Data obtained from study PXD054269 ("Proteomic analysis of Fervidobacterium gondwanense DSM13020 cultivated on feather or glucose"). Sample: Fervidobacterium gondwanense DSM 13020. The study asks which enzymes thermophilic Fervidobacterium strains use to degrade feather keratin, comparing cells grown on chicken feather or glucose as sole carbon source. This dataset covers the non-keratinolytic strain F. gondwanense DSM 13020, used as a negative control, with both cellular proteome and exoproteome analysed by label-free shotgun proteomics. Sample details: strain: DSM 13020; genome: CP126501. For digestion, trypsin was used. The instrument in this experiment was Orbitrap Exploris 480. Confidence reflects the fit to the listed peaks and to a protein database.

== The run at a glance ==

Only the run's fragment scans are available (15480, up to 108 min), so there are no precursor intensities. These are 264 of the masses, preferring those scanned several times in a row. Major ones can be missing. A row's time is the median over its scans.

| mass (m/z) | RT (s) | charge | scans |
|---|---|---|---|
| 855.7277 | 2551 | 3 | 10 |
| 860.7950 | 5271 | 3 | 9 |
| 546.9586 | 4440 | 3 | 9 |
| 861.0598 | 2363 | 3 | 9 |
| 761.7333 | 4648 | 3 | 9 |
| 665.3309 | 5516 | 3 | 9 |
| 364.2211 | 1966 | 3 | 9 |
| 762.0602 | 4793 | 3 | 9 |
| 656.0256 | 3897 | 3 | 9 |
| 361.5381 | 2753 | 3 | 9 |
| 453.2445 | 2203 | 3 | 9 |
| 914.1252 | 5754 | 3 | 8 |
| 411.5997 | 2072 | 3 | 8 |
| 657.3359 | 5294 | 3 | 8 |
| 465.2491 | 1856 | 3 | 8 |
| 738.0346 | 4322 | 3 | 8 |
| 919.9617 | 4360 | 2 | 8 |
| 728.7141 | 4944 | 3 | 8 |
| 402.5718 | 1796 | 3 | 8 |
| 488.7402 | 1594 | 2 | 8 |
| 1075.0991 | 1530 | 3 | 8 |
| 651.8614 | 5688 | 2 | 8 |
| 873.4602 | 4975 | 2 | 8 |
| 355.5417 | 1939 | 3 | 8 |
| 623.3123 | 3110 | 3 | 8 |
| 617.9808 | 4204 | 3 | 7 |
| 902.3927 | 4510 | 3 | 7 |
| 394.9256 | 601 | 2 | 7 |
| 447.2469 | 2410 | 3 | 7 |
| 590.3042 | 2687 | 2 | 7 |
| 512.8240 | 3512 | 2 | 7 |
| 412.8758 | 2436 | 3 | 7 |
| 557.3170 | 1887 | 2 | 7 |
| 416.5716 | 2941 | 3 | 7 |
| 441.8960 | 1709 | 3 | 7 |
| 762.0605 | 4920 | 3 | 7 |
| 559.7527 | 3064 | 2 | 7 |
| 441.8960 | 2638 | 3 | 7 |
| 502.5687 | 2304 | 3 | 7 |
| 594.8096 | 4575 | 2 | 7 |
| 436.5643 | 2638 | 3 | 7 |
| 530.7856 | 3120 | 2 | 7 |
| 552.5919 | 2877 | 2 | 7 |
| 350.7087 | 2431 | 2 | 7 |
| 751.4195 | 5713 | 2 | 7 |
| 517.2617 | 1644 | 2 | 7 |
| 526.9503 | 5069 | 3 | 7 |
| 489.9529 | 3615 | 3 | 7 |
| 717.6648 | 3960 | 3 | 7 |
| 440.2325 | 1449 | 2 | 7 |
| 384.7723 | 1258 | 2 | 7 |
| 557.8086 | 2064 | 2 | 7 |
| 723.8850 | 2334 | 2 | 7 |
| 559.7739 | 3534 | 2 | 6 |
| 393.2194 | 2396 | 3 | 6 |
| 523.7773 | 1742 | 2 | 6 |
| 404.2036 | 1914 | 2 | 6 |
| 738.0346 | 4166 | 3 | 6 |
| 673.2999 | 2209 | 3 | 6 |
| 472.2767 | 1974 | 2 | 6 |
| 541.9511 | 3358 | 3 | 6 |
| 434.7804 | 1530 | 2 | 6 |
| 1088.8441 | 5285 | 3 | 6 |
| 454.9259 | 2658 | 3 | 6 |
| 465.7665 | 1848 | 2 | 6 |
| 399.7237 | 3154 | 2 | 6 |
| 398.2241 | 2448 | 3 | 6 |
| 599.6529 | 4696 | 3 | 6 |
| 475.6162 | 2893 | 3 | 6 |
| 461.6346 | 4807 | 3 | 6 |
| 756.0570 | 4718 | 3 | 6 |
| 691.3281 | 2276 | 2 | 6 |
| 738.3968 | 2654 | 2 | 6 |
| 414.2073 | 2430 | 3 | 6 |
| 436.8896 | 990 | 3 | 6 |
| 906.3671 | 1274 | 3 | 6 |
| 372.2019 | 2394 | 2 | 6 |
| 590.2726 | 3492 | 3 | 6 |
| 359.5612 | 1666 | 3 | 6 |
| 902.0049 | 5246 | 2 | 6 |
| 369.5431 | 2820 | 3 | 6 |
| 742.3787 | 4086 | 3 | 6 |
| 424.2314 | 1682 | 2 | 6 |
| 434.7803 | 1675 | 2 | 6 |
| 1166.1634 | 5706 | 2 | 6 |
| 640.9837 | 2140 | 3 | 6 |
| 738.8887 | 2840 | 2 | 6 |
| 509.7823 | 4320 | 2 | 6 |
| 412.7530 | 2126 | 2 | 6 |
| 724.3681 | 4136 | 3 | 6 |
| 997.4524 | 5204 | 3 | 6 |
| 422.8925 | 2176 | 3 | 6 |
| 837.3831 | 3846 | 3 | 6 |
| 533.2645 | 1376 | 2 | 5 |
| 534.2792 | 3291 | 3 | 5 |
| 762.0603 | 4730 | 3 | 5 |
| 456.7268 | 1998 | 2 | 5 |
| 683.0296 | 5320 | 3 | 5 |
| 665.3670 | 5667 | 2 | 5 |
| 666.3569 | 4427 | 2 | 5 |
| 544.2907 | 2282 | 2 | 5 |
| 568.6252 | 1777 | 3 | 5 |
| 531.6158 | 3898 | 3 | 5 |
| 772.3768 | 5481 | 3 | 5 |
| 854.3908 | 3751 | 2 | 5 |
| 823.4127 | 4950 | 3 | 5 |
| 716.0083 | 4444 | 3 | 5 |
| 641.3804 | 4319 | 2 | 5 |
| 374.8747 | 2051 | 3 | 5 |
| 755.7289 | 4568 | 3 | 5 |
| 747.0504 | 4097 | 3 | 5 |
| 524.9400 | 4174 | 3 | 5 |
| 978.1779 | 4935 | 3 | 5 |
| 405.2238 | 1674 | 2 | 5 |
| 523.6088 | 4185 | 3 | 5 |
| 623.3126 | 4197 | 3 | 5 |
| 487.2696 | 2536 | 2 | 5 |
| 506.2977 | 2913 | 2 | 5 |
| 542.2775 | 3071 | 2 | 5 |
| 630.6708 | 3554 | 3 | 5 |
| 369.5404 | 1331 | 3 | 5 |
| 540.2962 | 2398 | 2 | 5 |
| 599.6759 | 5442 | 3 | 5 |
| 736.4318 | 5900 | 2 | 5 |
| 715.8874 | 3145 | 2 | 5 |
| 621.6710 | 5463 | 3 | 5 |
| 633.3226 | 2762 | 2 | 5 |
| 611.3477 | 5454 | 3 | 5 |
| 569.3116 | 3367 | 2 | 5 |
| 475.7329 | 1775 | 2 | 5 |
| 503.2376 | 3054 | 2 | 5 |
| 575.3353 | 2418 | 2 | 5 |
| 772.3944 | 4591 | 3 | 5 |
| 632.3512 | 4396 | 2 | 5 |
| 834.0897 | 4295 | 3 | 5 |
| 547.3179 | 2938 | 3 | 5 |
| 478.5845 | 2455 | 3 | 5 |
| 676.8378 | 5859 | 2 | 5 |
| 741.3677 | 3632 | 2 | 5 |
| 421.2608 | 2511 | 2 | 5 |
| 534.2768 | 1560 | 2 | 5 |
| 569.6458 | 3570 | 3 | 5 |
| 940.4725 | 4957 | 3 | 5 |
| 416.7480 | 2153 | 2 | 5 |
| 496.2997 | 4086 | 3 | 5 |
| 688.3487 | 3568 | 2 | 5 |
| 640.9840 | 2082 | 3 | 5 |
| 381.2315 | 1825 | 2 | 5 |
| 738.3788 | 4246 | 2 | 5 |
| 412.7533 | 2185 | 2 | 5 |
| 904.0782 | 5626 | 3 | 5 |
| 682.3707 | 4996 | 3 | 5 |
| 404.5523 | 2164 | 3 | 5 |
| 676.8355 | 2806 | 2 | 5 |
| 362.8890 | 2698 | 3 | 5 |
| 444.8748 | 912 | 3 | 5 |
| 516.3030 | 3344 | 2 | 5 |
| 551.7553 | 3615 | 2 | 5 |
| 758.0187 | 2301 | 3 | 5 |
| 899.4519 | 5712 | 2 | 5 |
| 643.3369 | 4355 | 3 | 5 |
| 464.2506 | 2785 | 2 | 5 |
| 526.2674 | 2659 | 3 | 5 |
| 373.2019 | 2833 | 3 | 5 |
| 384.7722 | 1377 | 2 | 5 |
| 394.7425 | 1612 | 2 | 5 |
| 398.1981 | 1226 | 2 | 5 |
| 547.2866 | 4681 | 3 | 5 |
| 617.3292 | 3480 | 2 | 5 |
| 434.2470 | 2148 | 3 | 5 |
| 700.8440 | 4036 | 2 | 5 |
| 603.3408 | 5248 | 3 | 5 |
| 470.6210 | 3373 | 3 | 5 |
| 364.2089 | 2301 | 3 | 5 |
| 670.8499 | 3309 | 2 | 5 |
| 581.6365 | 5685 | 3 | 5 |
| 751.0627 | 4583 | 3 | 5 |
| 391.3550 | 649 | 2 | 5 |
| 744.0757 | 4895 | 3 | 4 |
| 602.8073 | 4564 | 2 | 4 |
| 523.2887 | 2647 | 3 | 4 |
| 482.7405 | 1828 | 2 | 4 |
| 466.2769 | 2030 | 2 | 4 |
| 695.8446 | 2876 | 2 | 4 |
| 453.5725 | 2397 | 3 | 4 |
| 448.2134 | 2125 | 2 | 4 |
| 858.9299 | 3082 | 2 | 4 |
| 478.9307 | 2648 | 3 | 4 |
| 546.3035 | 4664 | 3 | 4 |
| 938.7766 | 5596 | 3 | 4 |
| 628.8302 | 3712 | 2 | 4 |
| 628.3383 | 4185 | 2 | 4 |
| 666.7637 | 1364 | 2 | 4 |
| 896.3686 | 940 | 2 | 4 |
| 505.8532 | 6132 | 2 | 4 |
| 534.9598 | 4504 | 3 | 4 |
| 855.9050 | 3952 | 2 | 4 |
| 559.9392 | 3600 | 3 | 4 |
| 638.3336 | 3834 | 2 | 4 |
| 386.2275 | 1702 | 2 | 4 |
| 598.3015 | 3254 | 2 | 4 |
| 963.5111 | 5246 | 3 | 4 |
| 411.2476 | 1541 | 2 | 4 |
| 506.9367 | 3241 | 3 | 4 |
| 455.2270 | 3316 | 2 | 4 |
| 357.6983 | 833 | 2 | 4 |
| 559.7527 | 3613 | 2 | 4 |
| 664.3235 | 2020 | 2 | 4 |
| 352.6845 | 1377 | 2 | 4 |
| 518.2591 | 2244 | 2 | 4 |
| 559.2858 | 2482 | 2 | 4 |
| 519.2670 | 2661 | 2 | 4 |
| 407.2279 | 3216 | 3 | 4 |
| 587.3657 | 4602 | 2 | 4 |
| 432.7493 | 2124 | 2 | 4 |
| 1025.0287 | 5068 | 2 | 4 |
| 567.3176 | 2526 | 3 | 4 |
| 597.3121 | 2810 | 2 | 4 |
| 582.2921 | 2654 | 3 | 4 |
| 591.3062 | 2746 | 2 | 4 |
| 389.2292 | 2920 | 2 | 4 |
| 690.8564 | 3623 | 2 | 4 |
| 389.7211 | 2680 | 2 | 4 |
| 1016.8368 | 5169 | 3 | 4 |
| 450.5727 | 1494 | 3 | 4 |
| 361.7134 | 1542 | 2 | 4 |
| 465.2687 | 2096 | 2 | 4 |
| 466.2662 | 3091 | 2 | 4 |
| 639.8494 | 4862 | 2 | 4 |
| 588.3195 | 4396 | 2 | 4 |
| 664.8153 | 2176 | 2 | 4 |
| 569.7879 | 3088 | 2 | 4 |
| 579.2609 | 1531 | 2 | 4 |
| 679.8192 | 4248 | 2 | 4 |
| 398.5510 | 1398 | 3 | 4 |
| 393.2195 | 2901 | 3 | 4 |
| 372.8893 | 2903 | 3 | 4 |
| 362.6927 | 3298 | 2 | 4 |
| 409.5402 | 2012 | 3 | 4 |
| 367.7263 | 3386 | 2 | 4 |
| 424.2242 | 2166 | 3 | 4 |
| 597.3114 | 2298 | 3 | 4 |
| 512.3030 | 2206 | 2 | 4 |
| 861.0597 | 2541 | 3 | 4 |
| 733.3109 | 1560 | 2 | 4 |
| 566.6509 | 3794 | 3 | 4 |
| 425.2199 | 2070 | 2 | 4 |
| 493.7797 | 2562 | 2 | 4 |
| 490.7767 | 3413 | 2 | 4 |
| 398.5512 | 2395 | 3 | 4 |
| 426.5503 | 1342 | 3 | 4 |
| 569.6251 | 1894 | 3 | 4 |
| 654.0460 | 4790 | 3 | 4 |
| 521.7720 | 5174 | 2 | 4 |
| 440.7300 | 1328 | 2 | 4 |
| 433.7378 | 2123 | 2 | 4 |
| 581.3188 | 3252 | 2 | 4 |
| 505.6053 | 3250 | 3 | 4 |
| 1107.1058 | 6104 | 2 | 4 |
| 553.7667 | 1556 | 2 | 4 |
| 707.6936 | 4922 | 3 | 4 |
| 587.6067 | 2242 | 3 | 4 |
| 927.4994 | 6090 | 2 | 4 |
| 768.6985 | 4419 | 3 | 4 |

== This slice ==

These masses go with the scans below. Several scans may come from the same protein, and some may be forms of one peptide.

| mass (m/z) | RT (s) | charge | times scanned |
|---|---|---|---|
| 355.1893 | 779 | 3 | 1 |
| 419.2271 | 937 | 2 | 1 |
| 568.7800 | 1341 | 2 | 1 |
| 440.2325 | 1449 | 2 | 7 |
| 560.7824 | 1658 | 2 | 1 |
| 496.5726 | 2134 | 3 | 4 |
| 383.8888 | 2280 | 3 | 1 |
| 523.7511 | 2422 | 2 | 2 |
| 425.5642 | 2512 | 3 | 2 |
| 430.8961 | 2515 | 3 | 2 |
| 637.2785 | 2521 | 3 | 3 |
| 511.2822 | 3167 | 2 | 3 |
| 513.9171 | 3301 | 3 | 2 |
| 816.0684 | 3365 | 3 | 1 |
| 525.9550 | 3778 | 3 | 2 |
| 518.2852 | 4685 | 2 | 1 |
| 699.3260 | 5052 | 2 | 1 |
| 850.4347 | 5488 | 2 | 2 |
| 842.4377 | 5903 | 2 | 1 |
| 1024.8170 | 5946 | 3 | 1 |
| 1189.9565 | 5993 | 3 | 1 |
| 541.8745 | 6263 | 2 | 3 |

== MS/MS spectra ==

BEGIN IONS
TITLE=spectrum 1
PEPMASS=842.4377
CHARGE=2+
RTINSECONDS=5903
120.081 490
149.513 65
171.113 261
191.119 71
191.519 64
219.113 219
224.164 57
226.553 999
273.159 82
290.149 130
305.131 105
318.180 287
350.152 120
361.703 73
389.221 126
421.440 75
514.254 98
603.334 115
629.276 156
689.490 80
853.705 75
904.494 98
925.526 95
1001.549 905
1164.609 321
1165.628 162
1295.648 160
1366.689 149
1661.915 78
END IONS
Assignment: VAFAMYPTSIDDLLK
Est. probability: 99%
Competing matches: none
Protein: Uncharacterized conserved protein, DUF1015 family (SAMN02745226_00796, A0A1M7SDN8)
Marked peaks:
y9	1001.549
imm(F)	120.081
y10	1164.609
b3	318.180
b2	171.113
AF internal	219.113
y11	1295.648
PTSIDD internal	629.276
y12	1366.689
AFA internal	290.149
b4	389.221
FAM internal	350.152
y5	603.334
y8	904.494
AF-CO internal	191.119

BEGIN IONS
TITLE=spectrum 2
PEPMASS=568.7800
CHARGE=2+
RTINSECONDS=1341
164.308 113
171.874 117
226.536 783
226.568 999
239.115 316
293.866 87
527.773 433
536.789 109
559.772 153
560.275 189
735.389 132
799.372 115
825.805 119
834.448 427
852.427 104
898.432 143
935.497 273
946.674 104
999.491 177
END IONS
Assignment: HTVGM(+15.99)YLSGR
Est. probability: 90%
Competing matches: none
Protein: Uncharacterized conserved protein, DUF1015 family (SAMN02745226_00796, A0A1M7SDN8)
Marked peaks:
y8-CH4SO	834.448
b2	239.115
y9-CH4SO	935.497
parent-NH3 2+	560.275
y9	999.491
parent-H2O 2+	559.772
y8	898.432
y7	799.372

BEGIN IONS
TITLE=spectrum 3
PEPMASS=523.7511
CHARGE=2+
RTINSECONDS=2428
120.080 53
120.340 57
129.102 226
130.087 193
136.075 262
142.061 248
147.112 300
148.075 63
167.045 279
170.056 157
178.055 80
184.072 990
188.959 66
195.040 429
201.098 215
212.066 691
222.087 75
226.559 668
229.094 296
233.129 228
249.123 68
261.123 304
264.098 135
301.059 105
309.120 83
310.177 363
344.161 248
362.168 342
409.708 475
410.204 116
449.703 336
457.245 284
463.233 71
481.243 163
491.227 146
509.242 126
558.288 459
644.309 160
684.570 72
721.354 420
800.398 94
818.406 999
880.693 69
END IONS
Assignment: NNPYTFYK
Est. probability: 99%
Competing matches: none
Protein: Uncharacterized conserved protein, DUF1015 family (SAMN02745226_00796, A0A1M7SDN8)
Marked peaks:
y6	818.406
b2-NH3	212.066
y6 2+	409.708
y4	558.288
y5	721.354
y2	310.177
PYT internal	362.168
PY internal	261.123
y1	147.112
b2	229.094
y3	457.245
imm(Y)	136.075
PYT-H2O internal	344.161
PY-CO internal	233.129
y1-H2O	129.102
a2	201.098
y1-NH3	130.087
PYTF internal	509.242
y6-H2O	800.398
b3-NH3	309.120
TF internal	249.123
imm(F)	120.080

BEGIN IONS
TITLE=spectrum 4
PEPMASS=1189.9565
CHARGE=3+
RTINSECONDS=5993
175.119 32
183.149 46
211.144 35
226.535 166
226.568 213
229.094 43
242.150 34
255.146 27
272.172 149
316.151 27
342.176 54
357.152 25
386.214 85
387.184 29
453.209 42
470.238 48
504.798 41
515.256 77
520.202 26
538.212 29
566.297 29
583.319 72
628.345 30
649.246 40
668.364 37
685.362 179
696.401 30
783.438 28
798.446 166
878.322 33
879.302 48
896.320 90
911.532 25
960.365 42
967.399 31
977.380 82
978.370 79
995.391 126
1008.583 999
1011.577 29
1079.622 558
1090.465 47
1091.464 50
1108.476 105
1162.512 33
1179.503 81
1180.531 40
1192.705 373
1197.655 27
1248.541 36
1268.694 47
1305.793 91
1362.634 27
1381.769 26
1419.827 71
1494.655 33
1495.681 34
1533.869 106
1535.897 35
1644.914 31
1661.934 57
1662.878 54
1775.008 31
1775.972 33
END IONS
Assignment: TGTYDENDVIASLDVSILQNNLLAPILGIENPR
Est. probability: 99%
Competing matches: none
Protein: Uncharacterized conserved protein, DUF1015 family (SAMN02745226_00796, A0A1M7SDN8)
Marked peaks:
y9	1008.583
y10	1079.622
y11	1192.705
y6	685.362
y7	798.446
y2	272.172
b9	995.391
y14	1533.869
b10	1108.476
y12	1305.793
b8	896.320
y3	386.214
b9-H2O	977.380
b11	1179.503
b9-NH3	978.370
y4	515.256
y13	1419.827
y15	1661.934
NNL internal	342.176
b10-NH3	1091.464
b8-NH3	879.302
LQNN internal	470.238
b10-H2O	1090.465
PI-CO internal	183.149
NN internal	229.094
y9 2+	504.798
b6-H2O	649.246
b12-H2O	1248.541
PI internal	211.144
LQ internal	242.150
b8-H2O	878.322
b14	1494.655
y1	175.119
a9	967.399
y16	1775.008
y15-NH3	1644.914
y5	628.345
b5	538.212
ASLD internal	387.184
y2-NH3	255.146
SLD internal	316.151
b5-H2O	520.202
QNN internal	357.152
y8	911.532

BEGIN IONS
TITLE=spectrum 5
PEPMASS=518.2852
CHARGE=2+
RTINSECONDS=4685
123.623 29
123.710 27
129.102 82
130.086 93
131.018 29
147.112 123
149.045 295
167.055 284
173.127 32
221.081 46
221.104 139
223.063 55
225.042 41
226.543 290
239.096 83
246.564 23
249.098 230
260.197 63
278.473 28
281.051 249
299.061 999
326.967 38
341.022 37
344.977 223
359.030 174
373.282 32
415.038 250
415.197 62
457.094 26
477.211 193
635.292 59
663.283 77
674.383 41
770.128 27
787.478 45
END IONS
Assignment: (-17.03)-QHLDWLIK
Est. probability: 99%
Competing matches: none
Protein: Uncharacterized conserved protein, DUF1015 family (SAMN02745226_00796, A0A1M7SDN8)
Marked peaks:
b2	249.098
b4	477.211
a2	221.104
y1	147.112
y1-NH3	130.086
y1-H2O	129.102
b5	663.283
y2	260.197
LDW internal	415.197
a5	635.292
y6	787.478
y5	674.383
y3	373.282

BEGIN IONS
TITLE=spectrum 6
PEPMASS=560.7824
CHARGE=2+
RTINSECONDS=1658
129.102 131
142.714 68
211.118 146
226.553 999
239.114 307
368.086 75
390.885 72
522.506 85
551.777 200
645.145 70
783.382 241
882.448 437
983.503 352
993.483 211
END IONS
Relative to scan 2, this peptide measures about 16.00 Da lighter. The peaks in common include that scan's b2. Moved by the same mass: scan 2's y7 to 783.382, y8 to 882.448, y9 to 983.503.
Assignment: HTVGMYLSGR
Est. probability: 90%
Competing matches: none
Protein: Uncharacterized conserved protein, DUF1015 family (SAMN02745226_00796, A0A1M7SDN8)
Marked peaks:
y8	882.448
y9	983.503
b2	239.114
y7	783.382
parent-H2O 2+	551.777
a2	211.118

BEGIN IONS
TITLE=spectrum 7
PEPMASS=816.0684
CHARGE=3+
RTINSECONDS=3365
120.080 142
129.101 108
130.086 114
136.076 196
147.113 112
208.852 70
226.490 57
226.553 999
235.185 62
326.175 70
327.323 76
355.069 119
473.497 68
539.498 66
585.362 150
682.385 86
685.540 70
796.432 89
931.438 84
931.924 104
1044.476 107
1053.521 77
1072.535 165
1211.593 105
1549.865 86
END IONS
Assignment: VSRPEINFEYSADTHDPEVLK
Est. probability: 90%
Competing matches: none
Protein: Uncharacterized conserved protein, DUF1015 family (SAMN02745226_00796, A0A1M7SDN8)
Marked peaks:
imm(Y)	136.076
b9	1072.535
y5	585.362
imm(F)	120.080
y1-NH3	130.086
y1	147.113
y1-H2O	129.101
b18 2+	1044.476
y11	1211.593
b7	796.432
b6	682.385
y9	1053.521

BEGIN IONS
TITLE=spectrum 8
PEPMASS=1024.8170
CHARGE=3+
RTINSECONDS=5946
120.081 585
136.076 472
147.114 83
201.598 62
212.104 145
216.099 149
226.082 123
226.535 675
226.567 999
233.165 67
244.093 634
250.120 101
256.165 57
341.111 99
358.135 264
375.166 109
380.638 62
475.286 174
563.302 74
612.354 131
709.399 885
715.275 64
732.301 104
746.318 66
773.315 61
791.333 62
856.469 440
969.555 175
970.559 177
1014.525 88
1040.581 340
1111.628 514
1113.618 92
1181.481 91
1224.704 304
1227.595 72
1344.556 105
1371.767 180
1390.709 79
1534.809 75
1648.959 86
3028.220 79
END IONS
Assignment: NENPNYTGEEEFNYFLAALFPHSQLK
Est. probability: 99%
Competing matches: none
Protein: Uncharacterized conserved protein, DUF1015 family (SAMN02745226_00796, A0A1M7SDN8)
Marked peaks:
y6	709.399
b2	244.093
imm(F)	120.081
y10	1111.628
imm(Y)	136.076
y7	856.469
y9	1040.581
y11	1224.704
b3	358.135
y12	1371.767
y8 isotope	970.559
y8	969.555
y4	475.286
a2	216.099
NP internal	212.104
y5	612.354
b2-H2O	226.082
PNY internal	375.166
b6	732.301
b3-NH3	341.111
y1	147.114
b6-NH3	715.275
LAA internal	256.165

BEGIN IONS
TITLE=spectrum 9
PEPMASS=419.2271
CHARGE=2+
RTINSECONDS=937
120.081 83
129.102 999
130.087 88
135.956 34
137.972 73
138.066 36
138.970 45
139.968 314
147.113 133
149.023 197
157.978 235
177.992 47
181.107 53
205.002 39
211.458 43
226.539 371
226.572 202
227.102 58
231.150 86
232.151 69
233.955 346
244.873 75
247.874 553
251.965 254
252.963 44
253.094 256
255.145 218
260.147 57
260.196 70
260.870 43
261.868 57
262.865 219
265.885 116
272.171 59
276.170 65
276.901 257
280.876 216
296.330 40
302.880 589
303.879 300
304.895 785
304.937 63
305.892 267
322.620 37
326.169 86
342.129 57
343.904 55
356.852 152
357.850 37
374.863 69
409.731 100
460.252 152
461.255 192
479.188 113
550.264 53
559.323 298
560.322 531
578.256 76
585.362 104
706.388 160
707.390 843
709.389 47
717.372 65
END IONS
Assignment: no reliable match

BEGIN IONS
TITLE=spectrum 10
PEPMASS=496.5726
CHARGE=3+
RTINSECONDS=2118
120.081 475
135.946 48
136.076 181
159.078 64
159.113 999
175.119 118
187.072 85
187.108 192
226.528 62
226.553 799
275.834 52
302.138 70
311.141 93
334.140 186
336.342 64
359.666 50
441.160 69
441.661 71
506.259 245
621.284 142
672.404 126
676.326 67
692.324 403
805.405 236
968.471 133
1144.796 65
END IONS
Assignment: SVDAFYIADGHHR
Est. probability: 99%
Competing matches: none
Protein: Uncharacterized conserved protein, DUF1015 family (SAMN02745226_00796, A0A1M7SDN8)
Marked peaks:
a2	159.113
imm(F)	120.081
y6	692.324
y4	506.259
y7	805.405
b2	187.108
DAF internal	334.140
imm(Y)	136.076
y5	621.284
y8	968.471
y1	175.119
FY internal	311.141
DA internal	187.072
b3	302.138
DA-CO internal	159.078

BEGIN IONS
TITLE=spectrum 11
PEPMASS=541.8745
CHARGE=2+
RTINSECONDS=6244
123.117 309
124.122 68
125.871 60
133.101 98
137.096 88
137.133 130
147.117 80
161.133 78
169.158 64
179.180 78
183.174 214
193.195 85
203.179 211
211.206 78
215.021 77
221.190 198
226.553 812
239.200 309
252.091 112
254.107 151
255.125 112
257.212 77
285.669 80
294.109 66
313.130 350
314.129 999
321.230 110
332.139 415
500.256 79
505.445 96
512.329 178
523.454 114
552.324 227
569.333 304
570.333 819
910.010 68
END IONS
Assignment: not identified

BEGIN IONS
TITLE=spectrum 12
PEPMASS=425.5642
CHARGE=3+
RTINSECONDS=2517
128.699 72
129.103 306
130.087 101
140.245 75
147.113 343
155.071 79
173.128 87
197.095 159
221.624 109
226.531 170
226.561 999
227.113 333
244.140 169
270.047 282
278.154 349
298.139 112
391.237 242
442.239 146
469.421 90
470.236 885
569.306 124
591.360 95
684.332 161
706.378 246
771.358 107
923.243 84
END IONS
Assignment: SRPEVDSLIMK
Est. probability: 99%
Competing matches: none
Protein: Uncharacterized conserved protein, DUF1015 family (SAMN02745226_00796, A0A1M7SDN8)
Marked peaks:
b4	470.236
y2	278.154
y1	147.113
b2-NH3	227.113
y1-H2O	129.103
y6	706.378
y3	391.237
b2	244.140
b6	684.332
a4	442.239
b5	569.306
b7	771.358
y1-NH3	130.087
y5	591.360

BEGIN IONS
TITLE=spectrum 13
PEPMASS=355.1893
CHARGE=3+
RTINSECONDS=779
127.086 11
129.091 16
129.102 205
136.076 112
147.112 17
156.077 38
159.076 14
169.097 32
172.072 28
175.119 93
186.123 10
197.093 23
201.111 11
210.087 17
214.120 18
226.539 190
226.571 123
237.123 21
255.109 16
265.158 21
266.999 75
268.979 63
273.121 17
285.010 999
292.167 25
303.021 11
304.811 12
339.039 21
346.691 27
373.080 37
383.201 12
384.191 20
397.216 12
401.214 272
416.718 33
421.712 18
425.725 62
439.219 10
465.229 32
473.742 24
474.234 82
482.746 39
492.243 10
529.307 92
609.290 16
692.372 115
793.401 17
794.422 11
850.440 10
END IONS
Assignment: VNGTYKPER
Est. probability: 99%
Competing matches: none
Protein: Uncharacterized conserved protein, DUF1015 family (SAMN02745226_00796, A0A1M7SDN8)
Marked peaks:
y3	401.214
y5	692.372
imm(Y)	136.076
y1	175.119
y4	529.307
y8-NH3 2+	474.234
y7 2+	425.725
y8 2+	482.746
y7-H2O 2+	416.718
y5 2+	346.691
y8-H2O 2+	473.742
b2-NH3	197.093
y4 2+	265.158
y3-NH3	384.191
b2	214.120
NGT internal	273.121
NGT-H2O internal	255.109
y3-H2O	383.201
y6 2+	397.216
y3 2+	201.111
y7	850.440
a2	186.123

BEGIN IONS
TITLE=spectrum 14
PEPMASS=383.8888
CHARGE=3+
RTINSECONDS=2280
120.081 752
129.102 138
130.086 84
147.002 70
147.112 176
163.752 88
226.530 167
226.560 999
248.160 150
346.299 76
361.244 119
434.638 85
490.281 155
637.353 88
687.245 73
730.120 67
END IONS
Assignment: KVGEVFEITK
Est. probability: 99%
Competing matches: none
Protein: Uncharacterized conserved protein, DUF1015 family (SAMN02745226_00796, A0A1M7SDN8)
Marked peaks:
imm(F)	120.081
y1	147.112
y4	490.281
y2	248.160
y1-H2O	129.102
y3	361.244
y5	637.353
y1-NH3	130.086

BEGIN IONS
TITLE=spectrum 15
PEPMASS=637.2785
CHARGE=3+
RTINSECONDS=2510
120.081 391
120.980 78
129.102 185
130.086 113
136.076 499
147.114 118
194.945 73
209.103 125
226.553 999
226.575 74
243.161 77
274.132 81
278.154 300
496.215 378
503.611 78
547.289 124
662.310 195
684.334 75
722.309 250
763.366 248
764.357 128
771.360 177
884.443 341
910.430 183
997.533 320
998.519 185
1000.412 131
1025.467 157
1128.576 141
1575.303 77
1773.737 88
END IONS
Assignment: HATGEPEYDFTDESGVR
Est. probability: 99%
Competing matches: none
Protein: Uncharacterized conserved protein, DUF1015 family (SAMN02745226_00796, A0A1M7SDN8)
Marked peaks:
imm(Y)	136.076
imm(F)	120.081
b5	496.215
b7	722.309
y7	763.366
y6	662.310
y8	910.430
y9	1025.467
b9	1000.412
b2	209.103
y5	547.289

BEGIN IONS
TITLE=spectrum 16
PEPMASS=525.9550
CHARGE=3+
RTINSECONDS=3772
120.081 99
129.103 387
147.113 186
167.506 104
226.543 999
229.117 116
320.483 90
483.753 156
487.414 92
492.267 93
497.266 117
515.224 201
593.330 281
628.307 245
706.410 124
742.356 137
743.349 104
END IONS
Assignment: DRNEINKIVEAFK
Est. probability: 99%
Competing matches: none
Protein: Uncharacterized conserved protein, DUF1015 family (SAMN02745226_00796, A0A1M7SDN8)
Marked peaks:
y1-H2O	129.103
y5	593.330
b5	628.307
b4	515.224
y1	147.113
b8-NH3 2+	483.753
b6	742.356
y6	706.410
VE internal	229.117
imm(F)	120.081
b8 2+	492.267

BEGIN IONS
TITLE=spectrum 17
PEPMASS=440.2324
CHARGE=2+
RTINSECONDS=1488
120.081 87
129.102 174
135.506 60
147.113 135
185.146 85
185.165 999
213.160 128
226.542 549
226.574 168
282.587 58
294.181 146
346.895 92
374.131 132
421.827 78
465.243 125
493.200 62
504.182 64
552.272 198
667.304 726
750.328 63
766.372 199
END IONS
Assignment: LVDSGNFK
Est. probability: 99%
Competing matches: none
Protein: Uncharacterized conserved protein, DUF1015 family (SAMN02745226_00796, A0A1M7SDN8)
Marked peaks:
a2	185.165
y6	667.304
y7	766.372
y5	552.272
y1-H2O	129.102
y2	294.181
y1	147.113
DSGN internal	374.131
b2	213.160
y4	465.243
imm(F)	120.081

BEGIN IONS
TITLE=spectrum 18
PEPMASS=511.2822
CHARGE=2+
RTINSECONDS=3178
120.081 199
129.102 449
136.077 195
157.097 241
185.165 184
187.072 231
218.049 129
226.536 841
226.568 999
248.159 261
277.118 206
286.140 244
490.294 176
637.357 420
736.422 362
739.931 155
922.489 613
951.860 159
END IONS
Assignment: VGEVFEITK
Est. probability: 99%
Competing matches: none
Protein: Uncharacterized conserved protein, DUF1015 family (SAMN02745226_00796, A0A1M7SDN8)
Marked peaks:
y8	922.489
a2	129.102
y5	637.357
y6	736.422
y2	248.159
b3	286.140
b2	157.097
GE internal	187.072
FE internal	277.118
imm(F)	120.081

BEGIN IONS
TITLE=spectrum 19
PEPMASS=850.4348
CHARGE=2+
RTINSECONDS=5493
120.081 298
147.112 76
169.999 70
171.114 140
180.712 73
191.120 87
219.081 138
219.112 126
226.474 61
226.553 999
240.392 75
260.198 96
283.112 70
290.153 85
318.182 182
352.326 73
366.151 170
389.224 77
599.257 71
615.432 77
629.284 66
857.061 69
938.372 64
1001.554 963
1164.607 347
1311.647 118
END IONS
Against scan 1, this peptide measures about 15.99 Da heavier. Recurring here: scan 1's b2, b3, b4, y9 and y10. Moved by the same mass: scan 1's y11 to 1311.647.
Assignment: VAFAM(+15.99)YPTSIDDLLK
Est. probability: 99%
Competing matches: none
Protein: Uncharacterized conserved protein, DUF1015 family (SAMN02745226_00796, A0A1M7SDN8)
Marked peaks:
y9	1001.554
y10	1164.607
imm(F)	120.081
b3	318.182
FAM(+15.99) internal	366.151
b2	171.114
AM(+15.99) internal	219.081
AF internal	219.112
y11	1311.647
y2	260.198
AF-CO internal	191.120
AFA internal	290.153
b4	389.224
y1	147.112
PTSIDD internal	629.284

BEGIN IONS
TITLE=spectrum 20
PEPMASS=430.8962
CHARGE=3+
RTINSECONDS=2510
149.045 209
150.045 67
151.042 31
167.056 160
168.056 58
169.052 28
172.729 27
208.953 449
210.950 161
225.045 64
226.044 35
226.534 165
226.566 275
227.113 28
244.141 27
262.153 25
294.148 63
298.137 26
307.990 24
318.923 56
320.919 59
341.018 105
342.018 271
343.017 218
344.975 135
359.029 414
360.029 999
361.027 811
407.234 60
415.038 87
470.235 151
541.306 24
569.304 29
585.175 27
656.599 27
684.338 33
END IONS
Against scan 12, the neutral mass is about 16.00 Da heavier. The peaks in common include scan 12's b2, b4, b5 and b6. Moved by the same mass: that scan's y2 to 294.148, y3 to 407.234.
Assignment: SRPEVDSLIM(+15.99)K
Est. probability: 90%
Competing matches: none
Protein: Uncharacterized conserved protein, DUF1015 family (SAMN02745226_00796, A0A1M7SDN8)
Marked peaks:
b4	470.235
y2	294.148
y3	407.234
b6	684.338
b5	569.304
b2-NH3	227.113
b2	244.141
a5	541.306

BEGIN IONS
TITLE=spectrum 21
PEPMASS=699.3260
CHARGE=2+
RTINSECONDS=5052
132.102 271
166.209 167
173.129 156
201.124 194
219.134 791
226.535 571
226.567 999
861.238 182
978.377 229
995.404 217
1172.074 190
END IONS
Assignment: TGTYDENDVIASL
Est. probability: 90%
Competing matches: none
Protein: Uncharacterized conserved protein, DUF1015 family (SAMN02745226_00796, A0A1M7SDN8)
Marked peaks:
y2	219.134
y1	132.102
b9-NH3	978.377
b9	995.404
y2-H2O	201.124

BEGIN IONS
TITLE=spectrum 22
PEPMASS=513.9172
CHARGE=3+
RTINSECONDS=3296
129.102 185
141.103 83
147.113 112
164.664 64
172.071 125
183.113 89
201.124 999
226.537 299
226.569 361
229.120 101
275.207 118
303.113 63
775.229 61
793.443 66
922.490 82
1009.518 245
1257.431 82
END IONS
Assignment: DLNGMSEEEFLKK
Est. probability: 99%
Competing matches: none
Protein: Uncharacterized conserved protein, DUF1015 family (SAMN02745226_00796, A0A1M7SDN8)
Marked peaks:
a2	201.124
y8	1009.518
y1-H2O	129.102
NG internal	172.071
y2	275.207
y1	147.113
b2	229.120
y7	922.490
y6	793.443
NGM internal	303.113

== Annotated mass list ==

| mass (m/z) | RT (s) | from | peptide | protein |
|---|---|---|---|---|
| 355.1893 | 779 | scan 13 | VNGTYKPER | Uncharacterized conserved protein, DUF1015 family (A0A1M7SDN8) |
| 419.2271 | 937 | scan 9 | unknown | - |
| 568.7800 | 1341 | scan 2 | HTVGM(+15.99)YLSGR | Uncharacterized conserved protein, DUF1015 family (A0A1M7SDN8) |
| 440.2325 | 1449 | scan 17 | LVDSGNFK | Uncharacterized conserved protein, DUF1015 family (A0A1M7SDN8) |
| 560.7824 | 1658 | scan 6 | HTVGMYLSGR | Uncharacterized conserved protein, DUF1015 family (A0A1M7SDN8) |
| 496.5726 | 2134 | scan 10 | SVDAFYIADGHHR | Uncharacterized conserved protein, DUF1015 family (A0A1M7SDN8) |
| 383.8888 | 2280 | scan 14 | KVGEVFEITK | Uncharacterized conserved protein, DUF1015 family (A0A1M7SDN8) |
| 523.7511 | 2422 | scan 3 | NNPYTFYK | Uncharacterized conserved protein, DUF1015 family (A0A1M7SDN8) |
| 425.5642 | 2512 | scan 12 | SRPEVDSLIMK | Uncharacterized conserved protein, DUF1015 family (A0A1M7SDN8) |
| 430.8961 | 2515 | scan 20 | SRPEVDSLIM(+15.99)K | Uncharacterized conserved protein, DUF1015 family (A0A1M7SDN8) |
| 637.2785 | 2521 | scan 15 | HATGEPEYDFTDESGVR | Uncharacterized conserved protein, DUF1015 family (A0A1M7SDN8) |
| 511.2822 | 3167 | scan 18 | VGEVFEITK | Uncharacterized conserved protein, DUF1015 family (A0A1M7SDN8) |
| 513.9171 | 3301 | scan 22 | DLNGMSEEEFLKK | Uncharacterized conserved protein, DUF1015 family (A0A1M7SDN8) |
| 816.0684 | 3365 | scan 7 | VSRPEINFEYSADTHDPEVLK | Uncharacterized conserved protein, DUF1015 family (A0A1M7SDN8) |
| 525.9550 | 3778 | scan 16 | DRNEINKIVEAFK | Uncharacterized conserved protein, DUF1015 family (A0A1M7SDN8) |
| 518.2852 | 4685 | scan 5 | (-17.03)-QHLDWLIK | Uncharacterized conserved protein, DUF1015 family (A0A1M7SDN8) |
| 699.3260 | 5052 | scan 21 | TGTYDENDVIASL | Uncharacterized conserved protein, DUF1015 family (A0A1M7SDN8) |
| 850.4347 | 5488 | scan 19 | VAFAM(+15.99)YPTSIDDLLK | Uncharacterized conserved protein, DUF1015 family (A0A1M7SDN8) |
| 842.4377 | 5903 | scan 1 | VAFAMYPTSIDDLLK | Uncharacterized conserved protein, DUF1015 family (A0A1M7SDN8) |
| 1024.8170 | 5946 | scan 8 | NENPNYTGEEEFNYFLAALFPHSQLK | Uncharacterized conserved protein, DUF1015 family (A0A1M7SDN8) |
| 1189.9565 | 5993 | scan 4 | TGTYDENDVIASLDVSILQNNLLAPILGIENPR | Uncharacterized conserved protein, DUF1015 family (A0A1M7SDN8) |
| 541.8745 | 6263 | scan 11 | unknown | - |

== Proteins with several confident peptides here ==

- Scans 1, 2, 3, 4, 5, 6, 7, 8, 10, 12, 13, 14, 15, 16, 17, 18, 19, 20, 21 and 22: 17 peptides of Uncharacterized conserved protein, DUF1015 family (SAMN02745226_00796, A0A1M7SDN8). These scans cover residues 38-66, 70-77, 152-179, 187-212, 225-250, 260-290, 292-301, 309-341 and 361-383 of its 411 residues.